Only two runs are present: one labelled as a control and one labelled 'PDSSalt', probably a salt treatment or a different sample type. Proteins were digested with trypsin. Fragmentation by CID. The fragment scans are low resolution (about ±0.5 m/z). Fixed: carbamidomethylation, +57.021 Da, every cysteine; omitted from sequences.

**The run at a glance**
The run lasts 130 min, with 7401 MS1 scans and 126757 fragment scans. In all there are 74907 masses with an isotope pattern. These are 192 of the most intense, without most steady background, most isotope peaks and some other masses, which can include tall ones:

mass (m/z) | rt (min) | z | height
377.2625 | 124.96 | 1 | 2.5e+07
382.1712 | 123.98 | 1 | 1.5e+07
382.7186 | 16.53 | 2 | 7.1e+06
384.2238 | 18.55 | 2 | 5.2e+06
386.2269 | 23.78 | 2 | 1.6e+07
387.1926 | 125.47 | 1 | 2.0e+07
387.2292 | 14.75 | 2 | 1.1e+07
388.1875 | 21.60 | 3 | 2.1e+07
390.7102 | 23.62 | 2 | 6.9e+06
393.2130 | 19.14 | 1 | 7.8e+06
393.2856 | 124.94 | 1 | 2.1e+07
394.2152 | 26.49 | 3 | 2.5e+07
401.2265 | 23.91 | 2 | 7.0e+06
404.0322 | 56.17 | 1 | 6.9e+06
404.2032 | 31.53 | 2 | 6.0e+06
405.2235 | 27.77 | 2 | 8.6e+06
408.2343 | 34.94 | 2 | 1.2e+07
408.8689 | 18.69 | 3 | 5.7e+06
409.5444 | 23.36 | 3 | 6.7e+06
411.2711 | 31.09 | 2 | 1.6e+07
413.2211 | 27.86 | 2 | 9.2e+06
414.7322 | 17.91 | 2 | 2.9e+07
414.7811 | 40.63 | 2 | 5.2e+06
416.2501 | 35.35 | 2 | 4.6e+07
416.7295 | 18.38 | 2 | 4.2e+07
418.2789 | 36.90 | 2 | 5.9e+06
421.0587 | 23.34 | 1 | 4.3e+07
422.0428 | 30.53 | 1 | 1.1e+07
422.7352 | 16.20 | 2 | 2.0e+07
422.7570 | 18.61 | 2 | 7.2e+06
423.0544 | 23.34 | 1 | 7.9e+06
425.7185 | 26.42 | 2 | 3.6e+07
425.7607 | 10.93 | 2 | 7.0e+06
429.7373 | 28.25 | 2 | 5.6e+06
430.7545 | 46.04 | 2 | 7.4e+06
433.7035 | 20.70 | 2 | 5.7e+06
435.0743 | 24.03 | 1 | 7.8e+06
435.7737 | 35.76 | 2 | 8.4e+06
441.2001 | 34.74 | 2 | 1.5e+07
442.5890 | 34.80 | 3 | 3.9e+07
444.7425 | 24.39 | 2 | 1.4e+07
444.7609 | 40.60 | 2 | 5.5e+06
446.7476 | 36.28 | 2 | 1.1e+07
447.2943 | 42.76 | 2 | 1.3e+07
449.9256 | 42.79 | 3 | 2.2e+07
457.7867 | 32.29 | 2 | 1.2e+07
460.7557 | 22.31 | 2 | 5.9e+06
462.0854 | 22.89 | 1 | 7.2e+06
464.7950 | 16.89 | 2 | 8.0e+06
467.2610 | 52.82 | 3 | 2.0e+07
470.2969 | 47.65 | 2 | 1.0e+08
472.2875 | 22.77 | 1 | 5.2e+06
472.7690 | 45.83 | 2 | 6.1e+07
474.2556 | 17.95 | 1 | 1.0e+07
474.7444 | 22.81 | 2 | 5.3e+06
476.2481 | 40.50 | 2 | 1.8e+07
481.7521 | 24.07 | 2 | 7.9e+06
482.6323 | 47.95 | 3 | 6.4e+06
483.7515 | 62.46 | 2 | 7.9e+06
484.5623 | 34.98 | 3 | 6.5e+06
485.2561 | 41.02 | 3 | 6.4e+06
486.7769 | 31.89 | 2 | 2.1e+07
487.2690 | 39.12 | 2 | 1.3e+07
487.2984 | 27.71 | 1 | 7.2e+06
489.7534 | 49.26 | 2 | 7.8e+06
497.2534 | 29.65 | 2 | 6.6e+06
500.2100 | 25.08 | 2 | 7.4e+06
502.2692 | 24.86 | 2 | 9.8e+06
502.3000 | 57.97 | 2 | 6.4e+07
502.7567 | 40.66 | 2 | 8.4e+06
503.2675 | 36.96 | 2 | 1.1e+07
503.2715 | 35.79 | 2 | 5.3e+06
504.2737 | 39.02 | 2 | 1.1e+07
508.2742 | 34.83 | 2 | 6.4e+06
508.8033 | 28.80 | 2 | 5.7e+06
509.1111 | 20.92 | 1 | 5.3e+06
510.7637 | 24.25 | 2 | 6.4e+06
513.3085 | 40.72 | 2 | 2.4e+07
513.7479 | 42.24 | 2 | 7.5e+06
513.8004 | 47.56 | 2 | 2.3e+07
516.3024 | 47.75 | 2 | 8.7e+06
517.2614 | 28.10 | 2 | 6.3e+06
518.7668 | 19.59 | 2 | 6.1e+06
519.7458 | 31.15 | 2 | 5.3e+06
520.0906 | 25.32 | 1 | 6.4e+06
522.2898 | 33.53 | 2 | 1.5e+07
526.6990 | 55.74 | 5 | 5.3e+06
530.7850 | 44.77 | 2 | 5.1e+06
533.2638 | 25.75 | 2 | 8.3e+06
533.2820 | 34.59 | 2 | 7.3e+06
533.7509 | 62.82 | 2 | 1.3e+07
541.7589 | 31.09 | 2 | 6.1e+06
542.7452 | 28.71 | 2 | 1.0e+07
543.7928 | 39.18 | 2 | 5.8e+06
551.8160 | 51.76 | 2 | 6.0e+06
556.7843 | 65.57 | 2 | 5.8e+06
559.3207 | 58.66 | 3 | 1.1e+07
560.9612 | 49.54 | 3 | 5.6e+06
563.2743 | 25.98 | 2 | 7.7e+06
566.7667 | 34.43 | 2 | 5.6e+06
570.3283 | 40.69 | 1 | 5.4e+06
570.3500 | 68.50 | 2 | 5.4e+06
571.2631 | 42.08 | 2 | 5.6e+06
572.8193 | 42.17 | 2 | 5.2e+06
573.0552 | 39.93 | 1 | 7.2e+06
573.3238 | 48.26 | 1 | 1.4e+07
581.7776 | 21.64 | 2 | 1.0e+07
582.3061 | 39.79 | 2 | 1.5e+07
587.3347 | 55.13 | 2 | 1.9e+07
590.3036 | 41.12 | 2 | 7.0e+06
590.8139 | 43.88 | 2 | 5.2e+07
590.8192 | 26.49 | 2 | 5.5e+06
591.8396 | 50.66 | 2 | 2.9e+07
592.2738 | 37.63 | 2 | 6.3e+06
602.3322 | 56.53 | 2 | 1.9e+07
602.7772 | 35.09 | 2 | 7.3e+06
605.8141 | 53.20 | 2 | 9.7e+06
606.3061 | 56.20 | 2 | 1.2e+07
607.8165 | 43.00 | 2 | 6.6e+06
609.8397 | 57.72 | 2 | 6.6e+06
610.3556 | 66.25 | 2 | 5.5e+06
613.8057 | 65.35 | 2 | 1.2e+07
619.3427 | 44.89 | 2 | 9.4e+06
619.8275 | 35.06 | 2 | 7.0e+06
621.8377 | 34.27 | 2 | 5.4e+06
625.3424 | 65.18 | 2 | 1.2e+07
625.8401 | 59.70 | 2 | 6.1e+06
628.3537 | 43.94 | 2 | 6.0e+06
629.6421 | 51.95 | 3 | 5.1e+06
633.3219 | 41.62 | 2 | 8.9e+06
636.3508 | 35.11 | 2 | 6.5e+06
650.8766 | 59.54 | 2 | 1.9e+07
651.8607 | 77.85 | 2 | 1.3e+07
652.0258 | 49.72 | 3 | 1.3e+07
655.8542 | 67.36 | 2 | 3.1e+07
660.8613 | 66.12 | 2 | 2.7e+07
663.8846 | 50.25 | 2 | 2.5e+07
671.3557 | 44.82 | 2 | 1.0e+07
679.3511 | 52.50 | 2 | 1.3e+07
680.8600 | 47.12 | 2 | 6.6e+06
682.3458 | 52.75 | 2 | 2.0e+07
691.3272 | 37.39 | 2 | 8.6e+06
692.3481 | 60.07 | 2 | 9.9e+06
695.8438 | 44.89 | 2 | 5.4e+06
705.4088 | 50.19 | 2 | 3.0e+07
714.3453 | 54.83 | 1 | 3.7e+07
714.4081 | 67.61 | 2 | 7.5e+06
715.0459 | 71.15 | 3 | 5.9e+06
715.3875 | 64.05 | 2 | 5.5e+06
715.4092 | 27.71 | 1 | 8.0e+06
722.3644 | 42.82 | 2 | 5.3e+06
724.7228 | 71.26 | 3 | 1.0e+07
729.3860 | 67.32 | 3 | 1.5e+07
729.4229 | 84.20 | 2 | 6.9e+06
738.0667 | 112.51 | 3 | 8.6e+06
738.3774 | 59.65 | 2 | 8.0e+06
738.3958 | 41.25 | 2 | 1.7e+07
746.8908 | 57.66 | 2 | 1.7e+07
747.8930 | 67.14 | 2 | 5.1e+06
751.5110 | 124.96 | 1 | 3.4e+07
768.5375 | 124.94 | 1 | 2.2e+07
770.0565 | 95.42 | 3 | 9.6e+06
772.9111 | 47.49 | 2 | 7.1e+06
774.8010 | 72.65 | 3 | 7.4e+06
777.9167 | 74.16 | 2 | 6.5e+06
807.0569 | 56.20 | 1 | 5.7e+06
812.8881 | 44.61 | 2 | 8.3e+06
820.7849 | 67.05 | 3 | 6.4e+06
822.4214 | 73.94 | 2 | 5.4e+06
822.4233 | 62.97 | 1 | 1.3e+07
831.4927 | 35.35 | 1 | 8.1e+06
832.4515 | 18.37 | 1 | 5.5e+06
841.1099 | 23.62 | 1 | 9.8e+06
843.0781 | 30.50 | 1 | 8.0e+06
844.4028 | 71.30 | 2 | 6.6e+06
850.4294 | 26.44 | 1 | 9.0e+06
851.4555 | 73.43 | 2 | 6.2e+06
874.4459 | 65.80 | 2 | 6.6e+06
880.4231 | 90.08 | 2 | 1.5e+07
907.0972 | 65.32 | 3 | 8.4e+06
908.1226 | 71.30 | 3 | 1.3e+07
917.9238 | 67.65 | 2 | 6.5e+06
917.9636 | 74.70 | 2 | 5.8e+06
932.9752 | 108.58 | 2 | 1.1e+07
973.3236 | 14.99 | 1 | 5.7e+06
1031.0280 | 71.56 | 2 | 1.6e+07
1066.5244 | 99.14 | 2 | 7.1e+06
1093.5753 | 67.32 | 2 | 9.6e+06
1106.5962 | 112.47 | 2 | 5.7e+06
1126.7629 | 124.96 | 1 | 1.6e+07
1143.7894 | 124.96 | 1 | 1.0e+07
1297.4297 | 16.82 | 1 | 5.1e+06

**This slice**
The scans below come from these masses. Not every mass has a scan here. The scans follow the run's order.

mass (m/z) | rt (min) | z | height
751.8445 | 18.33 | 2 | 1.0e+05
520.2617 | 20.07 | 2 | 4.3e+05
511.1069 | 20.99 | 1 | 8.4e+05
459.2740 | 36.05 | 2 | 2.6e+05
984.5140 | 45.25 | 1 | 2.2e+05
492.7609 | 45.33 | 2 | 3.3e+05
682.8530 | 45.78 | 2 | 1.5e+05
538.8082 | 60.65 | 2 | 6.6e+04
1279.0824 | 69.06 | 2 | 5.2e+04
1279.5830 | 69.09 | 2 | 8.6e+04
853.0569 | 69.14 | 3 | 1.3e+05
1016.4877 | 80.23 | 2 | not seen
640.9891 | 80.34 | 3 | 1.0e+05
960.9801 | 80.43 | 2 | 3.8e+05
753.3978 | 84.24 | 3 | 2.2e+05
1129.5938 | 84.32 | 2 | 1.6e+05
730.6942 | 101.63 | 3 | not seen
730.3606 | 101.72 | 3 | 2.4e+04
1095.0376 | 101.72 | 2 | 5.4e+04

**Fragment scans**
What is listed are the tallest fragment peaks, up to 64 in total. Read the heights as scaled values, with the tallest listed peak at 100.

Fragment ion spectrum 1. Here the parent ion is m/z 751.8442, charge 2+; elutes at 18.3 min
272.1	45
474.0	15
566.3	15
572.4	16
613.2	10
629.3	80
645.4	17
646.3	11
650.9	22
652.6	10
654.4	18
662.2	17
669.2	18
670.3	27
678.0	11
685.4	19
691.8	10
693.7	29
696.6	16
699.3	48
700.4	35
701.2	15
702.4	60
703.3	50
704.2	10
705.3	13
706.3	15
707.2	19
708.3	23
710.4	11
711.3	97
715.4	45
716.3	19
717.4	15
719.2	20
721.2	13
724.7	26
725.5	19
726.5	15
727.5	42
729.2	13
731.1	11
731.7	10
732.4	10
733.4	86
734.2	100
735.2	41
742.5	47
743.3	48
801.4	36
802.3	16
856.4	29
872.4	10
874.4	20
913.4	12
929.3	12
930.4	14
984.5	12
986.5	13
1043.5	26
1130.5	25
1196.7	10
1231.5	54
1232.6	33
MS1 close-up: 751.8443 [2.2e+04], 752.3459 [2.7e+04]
Suggested sequence: EATASGGGATAGANDPR 99%
What each peak is:
272.1	y2
572.4	y5
613.2	b8-H2O
629.3	y6
700.4	y7
701.2	y7 isotope
702.4	b9
743.3	p-H2O++
801.4	y8
802.3	y8 isotope
856.4	b11-H2O
872.4	y9
874.4	b11
913.4	b12-H2O
929.3	y10
984.5	b13-H2O
986.5	y11
1043.5	y12
1130.5	y13
1231.5	b15
1232.6	b15 isotope

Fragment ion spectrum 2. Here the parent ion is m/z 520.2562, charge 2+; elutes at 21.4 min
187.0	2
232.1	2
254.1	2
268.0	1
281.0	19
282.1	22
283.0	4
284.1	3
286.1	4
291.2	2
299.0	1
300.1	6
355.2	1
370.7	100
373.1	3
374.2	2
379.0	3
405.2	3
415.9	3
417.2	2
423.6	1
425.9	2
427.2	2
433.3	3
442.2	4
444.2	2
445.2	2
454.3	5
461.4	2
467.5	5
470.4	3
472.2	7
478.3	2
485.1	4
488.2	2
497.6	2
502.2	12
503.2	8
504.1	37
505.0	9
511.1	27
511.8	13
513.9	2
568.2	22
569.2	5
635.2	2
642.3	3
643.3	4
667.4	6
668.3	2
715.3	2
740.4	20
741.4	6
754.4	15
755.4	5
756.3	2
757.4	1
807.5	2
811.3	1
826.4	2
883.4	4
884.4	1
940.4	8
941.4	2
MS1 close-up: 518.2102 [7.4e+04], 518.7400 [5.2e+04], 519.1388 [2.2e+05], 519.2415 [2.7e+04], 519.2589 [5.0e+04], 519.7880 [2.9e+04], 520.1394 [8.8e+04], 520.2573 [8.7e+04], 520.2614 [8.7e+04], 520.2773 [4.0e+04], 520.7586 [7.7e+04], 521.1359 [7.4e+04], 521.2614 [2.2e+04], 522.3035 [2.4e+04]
Suggested sequence: VGESVYNSGK 99%
What each peak is:
286.1	b3
291.2	y3
373.1	b4
405.2	y4
442.2	y8++
454.3	b5-H2O
472.2	b5
511.1	p-H2O++
568.2	y5
569.2	y5 isotope
635.2	b6
667.4	y6
668.3	y6 isotope
754.4	y7
755.4	y7 isotope
883.4	y8
884.4	y8 isotope
940.4	y9
941.4	y9 isotope

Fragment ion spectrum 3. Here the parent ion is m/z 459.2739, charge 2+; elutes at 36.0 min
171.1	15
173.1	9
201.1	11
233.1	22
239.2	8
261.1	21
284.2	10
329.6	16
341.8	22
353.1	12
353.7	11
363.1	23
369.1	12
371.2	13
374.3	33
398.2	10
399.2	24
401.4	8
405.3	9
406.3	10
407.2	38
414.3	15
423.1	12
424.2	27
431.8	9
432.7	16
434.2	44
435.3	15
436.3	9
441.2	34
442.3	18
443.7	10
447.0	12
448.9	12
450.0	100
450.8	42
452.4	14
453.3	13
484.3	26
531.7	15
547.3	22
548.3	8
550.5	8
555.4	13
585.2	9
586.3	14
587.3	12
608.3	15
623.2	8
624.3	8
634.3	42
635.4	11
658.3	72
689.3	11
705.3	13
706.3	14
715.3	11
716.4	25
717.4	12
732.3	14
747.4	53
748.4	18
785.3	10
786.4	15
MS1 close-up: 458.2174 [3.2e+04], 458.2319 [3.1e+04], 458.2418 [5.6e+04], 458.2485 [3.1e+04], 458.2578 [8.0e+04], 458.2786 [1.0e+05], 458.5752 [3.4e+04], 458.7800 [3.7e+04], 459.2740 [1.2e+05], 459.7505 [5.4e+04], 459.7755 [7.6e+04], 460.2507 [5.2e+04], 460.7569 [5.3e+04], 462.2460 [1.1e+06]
Suggested sequence: VALSLATSR 99%
What each peak is:
171.1	b2
284.2	b3
363.1	y3
371.2	b4
374.3	y7++
434.2	y4
435.3	y4 isotope
450.0	p-H2O++
484.3	b5
547.3	y5
548.3	y5 isotope
555.4	b6
634.3	y6
635.4	y6 isotope
747.4	y7
748.4	y7 isotope

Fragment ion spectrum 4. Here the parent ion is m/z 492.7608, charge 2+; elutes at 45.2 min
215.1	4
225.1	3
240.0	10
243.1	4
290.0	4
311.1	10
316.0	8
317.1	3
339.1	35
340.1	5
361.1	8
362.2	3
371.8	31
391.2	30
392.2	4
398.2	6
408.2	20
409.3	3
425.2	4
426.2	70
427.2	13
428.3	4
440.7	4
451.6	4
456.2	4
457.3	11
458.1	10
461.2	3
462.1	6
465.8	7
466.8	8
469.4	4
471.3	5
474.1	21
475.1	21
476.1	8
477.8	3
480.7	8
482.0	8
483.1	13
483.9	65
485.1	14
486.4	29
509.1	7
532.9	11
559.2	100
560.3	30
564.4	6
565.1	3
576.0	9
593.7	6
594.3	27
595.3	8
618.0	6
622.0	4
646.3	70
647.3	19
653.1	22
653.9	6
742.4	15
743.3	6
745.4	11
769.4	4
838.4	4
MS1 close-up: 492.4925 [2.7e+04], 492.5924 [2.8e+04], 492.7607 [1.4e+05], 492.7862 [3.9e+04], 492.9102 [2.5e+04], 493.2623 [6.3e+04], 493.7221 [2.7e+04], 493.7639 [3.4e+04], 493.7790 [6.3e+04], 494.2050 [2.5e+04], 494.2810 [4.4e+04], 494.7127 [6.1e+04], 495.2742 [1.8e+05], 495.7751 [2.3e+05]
Suggested sequence: (-17.03)-QQVSPAPFK 90%
What each peak is:
240.0	b2
311.1	a3
339.1	b3
391.2	y3
392.2	y3 isotope
398.2	a4
408.2	b4-H2O
426.2	b4
427.2	b4 isotope
462.1	y4
483.9	p-H2O++
559.2	y5
560.3	y5 isotope
594.3	b6
595.3	b6 isotope
646.3	y6
647.3	y6 isotope
745.4	y7
838.4	b8

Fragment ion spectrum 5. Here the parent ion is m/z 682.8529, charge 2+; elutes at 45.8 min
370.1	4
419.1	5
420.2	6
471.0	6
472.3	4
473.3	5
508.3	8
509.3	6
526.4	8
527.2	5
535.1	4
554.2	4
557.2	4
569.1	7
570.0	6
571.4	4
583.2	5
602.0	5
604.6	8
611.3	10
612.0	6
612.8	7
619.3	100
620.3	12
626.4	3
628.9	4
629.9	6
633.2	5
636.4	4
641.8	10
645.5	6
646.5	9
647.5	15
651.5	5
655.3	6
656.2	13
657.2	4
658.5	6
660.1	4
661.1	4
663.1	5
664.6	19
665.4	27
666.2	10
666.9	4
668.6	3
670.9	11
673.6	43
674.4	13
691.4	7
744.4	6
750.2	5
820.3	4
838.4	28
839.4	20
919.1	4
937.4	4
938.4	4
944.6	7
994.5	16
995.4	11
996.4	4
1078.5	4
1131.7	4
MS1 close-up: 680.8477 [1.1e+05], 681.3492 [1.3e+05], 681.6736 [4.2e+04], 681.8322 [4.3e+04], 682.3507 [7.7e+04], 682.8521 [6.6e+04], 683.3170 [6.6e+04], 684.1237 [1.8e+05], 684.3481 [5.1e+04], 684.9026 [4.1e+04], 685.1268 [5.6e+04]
Suggested sequence: AAGGLGVFANTETR selected as M+1 99%
What each peak is:
508.3	b7-H2O
526.4	b7
611.3	y12++
620.3	y5
673.6	p-H2O++
691.4	y6
744.4	b9
820.3	y7-H2O
838.4	y7
937.4	y8
994.5	y9
995.4	y9 isotope

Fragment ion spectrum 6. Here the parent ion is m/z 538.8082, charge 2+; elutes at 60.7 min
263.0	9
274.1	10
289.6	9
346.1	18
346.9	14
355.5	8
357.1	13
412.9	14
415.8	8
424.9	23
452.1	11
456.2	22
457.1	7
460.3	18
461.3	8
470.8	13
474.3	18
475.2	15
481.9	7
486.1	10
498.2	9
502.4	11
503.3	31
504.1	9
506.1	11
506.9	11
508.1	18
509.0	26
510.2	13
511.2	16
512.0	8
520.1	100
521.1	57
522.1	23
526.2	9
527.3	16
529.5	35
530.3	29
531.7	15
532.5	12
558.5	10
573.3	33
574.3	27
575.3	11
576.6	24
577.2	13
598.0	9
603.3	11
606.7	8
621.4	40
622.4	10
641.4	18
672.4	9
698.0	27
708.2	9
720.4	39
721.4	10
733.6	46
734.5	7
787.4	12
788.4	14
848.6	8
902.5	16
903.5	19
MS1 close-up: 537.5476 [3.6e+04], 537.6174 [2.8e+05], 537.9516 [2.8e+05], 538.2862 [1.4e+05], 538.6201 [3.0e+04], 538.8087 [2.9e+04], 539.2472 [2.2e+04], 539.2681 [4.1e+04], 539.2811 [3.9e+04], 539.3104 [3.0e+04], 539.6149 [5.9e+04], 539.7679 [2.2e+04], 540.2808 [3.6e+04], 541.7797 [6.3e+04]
Suggested sequence: DLQVFTVVR 99%
What each peak is:
274.1	y2
357.1	b3
424.9	y7++
456.2	b4
457.1	b4 isotope
474.3	y4
529.5	p-H2O++
603.3	b5
621.4	y5
622.4	y5 isotope
720.4	y6
721.4	y6 isotope
848.6	y7
902.5	b8

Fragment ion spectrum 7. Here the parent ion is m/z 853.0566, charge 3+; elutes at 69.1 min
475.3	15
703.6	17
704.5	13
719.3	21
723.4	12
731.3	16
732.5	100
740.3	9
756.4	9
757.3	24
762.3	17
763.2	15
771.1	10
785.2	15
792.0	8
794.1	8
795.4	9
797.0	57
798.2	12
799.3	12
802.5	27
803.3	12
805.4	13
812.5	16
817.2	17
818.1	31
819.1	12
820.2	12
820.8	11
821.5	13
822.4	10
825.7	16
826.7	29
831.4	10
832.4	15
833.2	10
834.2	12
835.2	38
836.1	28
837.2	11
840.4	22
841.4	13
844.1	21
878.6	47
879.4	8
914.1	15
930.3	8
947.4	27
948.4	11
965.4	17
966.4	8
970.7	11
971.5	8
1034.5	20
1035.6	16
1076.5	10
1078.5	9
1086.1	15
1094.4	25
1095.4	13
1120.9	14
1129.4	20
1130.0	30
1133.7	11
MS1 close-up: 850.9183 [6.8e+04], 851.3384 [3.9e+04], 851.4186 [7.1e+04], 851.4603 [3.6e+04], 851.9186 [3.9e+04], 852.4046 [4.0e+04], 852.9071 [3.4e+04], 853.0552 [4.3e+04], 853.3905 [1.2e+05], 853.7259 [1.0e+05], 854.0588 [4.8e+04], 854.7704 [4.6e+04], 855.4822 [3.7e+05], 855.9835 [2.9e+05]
Suggested sequence: DAISTENAYEGPQFSDLDESLQK 99%
What each peak is:
475.3	y4
719.3	y6
731.3	b7
732.5	y13++
762.3	b14++
797.0	y14++
832.4	y7
833.2	y7 isotope
878.6	y15++
914.1	y16++
947.4	y8 or b9-H2O
965.4	b9
966.4	b9 isotope
1034.5	y9
1076.5	b10-H2O or b20-H2O++
1086.1	y19++
1094.4	b10
1095.4	b10 isotope

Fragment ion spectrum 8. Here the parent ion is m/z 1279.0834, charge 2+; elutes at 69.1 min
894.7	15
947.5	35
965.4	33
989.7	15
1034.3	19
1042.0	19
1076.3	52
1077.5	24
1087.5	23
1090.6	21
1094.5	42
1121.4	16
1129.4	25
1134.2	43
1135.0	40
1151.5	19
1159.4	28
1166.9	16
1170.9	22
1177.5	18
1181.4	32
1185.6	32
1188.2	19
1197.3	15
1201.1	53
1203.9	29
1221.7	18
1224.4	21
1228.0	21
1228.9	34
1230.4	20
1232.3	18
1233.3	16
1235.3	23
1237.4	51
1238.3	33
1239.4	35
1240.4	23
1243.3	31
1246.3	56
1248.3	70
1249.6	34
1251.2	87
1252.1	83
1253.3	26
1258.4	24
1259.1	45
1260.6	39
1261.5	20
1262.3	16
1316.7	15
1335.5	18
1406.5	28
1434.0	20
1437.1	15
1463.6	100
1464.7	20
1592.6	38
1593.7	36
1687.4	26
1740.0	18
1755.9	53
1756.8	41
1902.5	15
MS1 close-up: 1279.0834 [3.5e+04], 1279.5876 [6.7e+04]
The same neutral mass as scan 7, at another charge and at about the same time. Shared peaks include that scan's b9, b10 and y9.
Suggested sequence: DAISTENAYEGPQFSDLDESLQK 99%
What each peak is:
947.5	y8
965.4	b9
1034.3	y9
1076.3	b10-H2O
1094.5	b10
1129.4	y20++
1151.5	b11
1181.4	y10
1221.7	y22++
1230.4	b12-H2O
1248.3	b12
1406.5	y12
1463.6	y13
1464.7	y13 isotope
1592.6	y14
1593.7	y14 isotope
1755.9	y15
1756.8	y15 isotope

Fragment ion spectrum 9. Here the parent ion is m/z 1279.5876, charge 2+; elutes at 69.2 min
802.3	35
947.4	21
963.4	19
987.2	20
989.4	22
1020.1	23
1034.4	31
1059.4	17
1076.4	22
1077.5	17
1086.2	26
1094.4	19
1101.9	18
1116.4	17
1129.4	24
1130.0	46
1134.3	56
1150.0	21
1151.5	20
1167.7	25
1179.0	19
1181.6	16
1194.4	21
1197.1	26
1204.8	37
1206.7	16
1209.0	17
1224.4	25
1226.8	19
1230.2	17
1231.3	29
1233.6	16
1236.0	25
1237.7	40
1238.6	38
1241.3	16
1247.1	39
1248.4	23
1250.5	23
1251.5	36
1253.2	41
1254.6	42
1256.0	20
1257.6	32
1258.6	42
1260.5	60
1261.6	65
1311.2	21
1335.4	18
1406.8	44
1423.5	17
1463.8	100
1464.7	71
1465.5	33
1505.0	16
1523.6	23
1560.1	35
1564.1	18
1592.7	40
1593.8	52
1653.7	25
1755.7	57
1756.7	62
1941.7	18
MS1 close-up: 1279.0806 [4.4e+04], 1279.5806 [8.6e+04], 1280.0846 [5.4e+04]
Suggested sequence: DAISTENAYEGPQFSDLDESLQK selected as M+1 90%
What each peak is:
802.3	b8
947.4	y8 or b9-H2O
1034.4	y9
1076.4	b10-H2O
1086.2	y19++
1094.4	b10
1129.4	y20++
1151.5	b11
1181.6	y10
1248.4	b12
1406.8	y12
1463.8	y13
1464.7	y13 isotope
1523.6	b14
1592.7	y14
1755.7	y15
1756.7	y15 isotope

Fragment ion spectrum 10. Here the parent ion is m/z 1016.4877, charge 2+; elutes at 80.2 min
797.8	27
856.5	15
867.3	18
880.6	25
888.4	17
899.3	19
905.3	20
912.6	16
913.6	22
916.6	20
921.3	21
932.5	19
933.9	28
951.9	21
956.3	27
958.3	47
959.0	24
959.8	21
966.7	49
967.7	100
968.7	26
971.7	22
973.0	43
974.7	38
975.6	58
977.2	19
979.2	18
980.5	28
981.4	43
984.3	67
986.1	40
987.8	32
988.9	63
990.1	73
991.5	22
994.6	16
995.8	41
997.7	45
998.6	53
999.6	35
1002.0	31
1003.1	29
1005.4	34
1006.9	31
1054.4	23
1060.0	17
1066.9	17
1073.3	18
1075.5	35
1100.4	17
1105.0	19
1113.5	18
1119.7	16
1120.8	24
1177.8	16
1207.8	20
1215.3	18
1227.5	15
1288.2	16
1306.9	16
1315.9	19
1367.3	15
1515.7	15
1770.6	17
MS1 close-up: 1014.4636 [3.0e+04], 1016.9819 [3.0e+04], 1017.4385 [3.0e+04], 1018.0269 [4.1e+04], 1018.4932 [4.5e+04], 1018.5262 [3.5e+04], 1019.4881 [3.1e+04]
Suggested sequence: no reliable match

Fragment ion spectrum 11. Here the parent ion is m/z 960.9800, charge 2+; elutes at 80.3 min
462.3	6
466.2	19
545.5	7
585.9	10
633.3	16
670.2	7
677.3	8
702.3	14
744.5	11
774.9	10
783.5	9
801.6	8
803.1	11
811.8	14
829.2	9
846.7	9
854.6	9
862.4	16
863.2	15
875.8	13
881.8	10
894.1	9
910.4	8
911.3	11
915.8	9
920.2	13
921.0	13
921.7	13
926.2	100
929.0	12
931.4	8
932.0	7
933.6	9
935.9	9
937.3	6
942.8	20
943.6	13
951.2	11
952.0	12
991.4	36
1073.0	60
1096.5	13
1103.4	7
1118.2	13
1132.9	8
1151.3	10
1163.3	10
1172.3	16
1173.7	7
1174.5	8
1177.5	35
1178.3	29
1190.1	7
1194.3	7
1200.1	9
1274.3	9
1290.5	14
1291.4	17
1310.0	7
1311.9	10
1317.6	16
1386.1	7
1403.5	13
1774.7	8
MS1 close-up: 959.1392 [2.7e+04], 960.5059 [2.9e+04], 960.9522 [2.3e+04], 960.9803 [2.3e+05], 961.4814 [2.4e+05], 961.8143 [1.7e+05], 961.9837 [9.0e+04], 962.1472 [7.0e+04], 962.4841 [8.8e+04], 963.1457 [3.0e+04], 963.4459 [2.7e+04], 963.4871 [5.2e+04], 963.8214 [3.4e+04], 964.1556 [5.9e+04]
Suggested sequence: GLFSLILGEENATDDAQK 99%
What each peak is:
677.3	y6
702.3	y13++
744.5	b7
783.5	b8-H2O
801.6	b8
862.4	y8
952.0	p-H2O++
991.4	y9
1103.4	y10-NH3
1173.7	b11
1177.5	y11
1178.3	y11 isotope
1290.5	y12

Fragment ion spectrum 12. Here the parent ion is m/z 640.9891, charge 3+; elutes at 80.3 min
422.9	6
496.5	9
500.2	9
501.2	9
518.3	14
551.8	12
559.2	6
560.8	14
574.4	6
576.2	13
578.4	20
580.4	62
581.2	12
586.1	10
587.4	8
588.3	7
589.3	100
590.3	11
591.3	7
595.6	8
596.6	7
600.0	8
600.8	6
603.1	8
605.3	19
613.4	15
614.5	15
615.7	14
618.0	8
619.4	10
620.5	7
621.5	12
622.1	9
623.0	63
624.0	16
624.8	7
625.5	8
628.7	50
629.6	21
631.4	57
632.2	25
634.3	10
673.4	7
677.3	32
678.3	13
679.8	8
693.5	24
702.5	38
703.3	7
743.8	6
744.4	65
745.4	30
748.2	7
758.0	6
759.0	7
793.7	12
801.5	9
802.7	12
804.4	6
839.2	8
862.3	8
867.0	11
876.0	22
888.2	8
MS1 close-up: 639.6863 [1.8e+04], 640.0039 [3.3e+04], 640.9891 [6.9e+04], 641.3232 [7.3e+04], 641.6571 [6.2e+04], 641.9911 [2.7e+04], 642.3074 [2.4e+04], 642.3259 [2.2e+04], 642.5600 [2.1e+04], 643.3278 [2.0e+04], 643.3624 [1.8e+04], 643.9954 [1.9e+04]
The same neutral mass as scan 11, at another charge and at about the same time. The peaks in common include scan 11's b7, b8, y6, y8 and y13++.
Suggested sequence: GLFSLILGEENATDDAQK 99%
What each peak is:
496.5	y9++
518.3	b5
560.8	y10++
576.2	y5
587.4	b11++
589.3	y11++
623.0	b12++
631.4	b6
673.4	b13++
677.3	y6
678.3	y6 isotope
702.5	y13++
744.4	b7
745.4	b7 isotope
759.0	y14++
801.5	b8
802.7	y15++
862.3	y8
876.0	y16++

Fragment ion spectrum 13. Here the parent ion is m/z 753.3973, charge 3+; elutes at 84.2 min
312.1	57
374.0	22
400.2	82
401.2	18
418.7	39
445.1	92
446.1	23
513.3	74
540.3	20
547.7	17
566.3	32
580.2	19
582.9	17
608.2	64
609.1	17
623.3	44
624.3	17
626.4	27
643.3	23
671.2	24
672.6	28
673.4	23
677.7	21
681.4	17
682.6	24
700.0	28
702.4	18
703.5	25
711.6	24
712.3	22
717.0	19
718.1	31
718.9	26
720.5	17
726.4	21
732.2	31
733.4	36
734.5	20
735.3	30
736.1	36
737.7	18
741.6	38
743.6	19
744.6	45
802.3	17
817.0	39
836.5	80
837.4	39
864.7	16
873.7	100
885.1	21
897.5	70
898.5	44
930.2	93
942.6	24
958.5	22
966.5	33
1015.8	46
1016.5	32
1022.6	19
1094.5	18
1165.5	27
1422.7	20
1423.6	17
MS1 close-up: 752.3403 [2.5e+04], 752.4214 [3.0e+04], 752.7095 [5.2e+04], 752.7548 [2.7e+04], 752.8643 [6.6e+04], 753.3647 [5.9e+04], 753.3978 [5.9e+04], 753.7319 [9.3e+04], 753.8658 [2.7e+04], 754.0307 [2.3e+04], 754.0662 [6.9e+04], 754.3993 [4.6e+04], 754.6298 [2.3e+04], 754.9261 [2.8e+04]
Suggested sequence: FNDFVGSLDVAAGEPLLLPQR 90%
What each peak is:
400.2	y3
401.2	y3 isotope
418.7	y7++
513.3	y4
547.7	b10++ or y10++
582.9	y11++
623.3	b5
624.3	b5 isotope
626.4	y5
711.6	b14++
817.0	b16++
836.5	y7
837.4	y7 isotope
864.7	b17-H2O++
873.7	b17++
930.2	b18++
1022.6	y9
1094.5	b10
1165.5	b11
1422.7	b14
1423.6	b14 isotope

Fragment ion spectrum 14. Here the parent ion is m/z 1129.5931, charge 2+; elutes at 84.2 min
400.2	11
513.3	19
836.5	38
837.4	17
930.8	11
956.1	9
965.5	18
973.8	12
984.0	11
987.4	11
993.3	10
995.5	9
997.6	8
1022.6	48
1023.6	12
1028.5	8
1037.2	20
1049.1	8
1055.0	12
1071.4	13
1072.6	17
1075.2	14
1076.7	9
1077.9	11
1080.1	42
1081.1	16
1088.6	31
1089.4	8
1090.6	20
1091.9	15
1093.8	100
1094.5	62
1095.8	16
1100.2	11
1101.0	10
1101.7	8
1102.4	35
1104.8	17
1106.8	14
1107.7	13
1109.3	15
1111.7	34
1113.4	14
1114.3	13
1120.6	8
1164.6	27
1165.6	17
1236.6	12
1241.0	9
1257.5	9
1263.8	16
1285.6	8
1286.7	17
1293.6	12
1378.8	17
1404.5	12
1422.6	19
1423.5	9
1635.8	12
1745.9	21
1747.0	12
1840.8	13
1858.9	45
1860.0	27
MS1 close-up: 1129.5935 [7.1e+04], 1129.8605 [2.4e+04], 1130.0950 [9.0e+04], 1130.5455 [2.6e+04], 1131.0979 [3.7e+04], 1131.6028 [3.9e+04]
Same neutral mass as scan 13, at another charge and at about the same time. The peaks in common include that scan's b14, y3, y4, y7 and y9.
Suggested sequence: FNDFVGSLDVAAGEPLLLPQR 99%
What each peak is:
400.2	y3
513.3	y4
836.5	y7
837.4	y7 isotope
965.5	y8
995.5	b9
1022.6	y9
1023.6	y9 isotope
1076.7	y10-NH3 or b10-H2O
1093.8	y10
1120.6	p-H2O++
1164.6	y11
1236.6	b12
1263.8	y12
1293.6	b13
1378.8	y13
1404.5	b14-H2O
1422.6	b14
1423.5	b14 isotope
1635.8	y16
1745.9	b17
1747.0	b17 isotope
1840.8	b18-H2O
1858.9	b18
1860.0	b18 isotope

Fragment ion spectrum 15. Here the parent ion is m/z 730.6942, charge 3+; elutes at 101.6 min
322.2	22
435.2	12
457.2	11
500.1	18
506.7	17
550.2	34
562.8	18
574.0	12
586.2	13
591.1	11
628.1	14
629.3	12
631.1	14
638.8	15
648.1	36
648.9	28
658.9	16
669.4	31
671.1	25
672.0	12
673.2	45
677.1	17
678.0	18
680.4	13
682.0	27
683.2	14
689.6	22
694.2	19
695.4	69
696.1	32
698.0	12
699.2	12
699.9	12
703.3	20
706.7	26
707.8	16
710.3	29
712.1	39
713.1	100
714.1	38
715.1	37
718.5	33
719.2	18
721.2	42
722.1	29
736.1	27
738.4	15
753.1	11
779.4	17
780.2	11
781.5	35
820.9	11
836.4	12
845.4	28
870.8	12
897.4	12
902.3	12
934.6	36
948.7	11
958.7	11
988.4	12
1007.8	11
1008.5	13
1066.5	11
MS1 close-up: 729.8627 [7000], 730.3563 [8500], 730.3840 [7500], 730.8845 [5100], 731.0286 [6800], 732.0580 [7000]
Suggested sequence: DTGLLQSPPGVDCLWDLFR selected as M+1 98%
What each peak is:
322.2	y2
435.2	y3
500.1	b5
550.2	y4
562.8	y8++
628.1	b6
718.5	b14-H2O++
736.1	y5
781.5	y13++
845.4	y14++
934.6	b17++
958.7	y16++
1007.8	b18++

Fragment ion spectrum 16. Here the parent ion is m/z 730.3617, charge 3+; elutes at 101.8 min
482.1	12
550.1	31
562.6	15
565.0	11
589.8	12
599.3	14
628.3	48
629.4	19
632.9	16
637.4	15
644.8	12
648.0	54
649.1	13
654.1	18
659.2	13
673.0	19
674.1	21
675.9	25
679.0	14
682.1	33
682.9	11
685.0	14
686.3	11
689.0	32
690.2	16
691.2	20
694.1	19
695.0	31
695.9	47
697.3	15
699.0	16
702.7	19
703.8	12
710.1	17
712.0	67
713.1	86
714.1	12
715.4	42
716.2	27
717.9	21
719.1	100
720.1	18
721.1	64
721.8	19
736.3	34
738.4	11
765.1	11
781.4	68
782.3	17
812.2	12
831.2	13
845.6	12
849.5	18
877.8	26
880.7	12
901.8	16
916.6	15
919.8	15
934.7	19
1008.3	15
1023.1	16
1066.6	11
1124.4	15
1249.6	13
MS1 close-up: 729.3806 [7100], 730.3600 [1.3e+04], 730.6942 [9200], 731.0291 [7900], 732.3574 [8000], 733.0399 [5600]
Suggested sequence: DTGLLQSPPGVDCLWDLFR 99%
What each peak is:
482.1	b5-H2O
550.1	y4
628.3	b6
629.4	b6 isotope
697.3	b7-H2O
715.4	b7
736.3	y5
781.4	y13++
845.6	y14++
849.5	y6
877.8	b16++
901.8	y15++
934.7	b17++
1124.4	y8

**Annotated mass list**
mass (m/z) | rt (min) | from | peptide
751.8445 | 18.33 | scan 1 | EATASGGGATAGANDPR
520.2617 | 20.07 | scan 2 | VGESVYNSGK
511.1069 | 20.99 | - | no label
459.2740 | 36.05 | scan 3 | VALSLATSR
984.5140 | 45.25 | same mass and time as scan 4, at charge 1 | (-17.03)-QQVSPAPFK
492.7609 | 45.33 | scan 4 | (-17.03)-QQVSPAPFK
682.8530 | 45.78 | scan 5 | AAGGLGVFANTETR selected as M+1
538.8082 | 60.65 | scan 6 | DLQVFTVVR
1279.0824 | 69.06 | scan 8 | DAISTENAYEGPQFSDLDESLQK
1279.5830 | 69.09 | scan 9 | DAISTENAYEGPQFSDLDESLQK selected as M+1
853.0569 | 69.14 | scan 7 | DAISTENAYEGPQFSDLDESLQK
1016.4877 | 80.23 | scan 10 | no label
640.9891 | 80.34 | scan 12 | GLFSLILGEENATDDAQK
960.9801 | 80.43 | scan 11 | GLFSLILGEENATDDAQK
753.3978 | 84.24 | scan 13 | FNDFVGSLDVAAGEPLLLPQR
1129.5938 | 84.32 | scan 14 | FNDFVGSLDVAAGEPLLLPQR
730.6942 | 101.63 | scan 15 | DTGLLQSPPGVDCLWDLFR selected as M+1
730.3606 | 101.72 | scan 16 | DTGLLQSPPGVDCLWDLFR
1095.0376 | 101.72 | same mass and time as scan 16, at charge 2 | DTGLLQSPPGVDCLWDLFR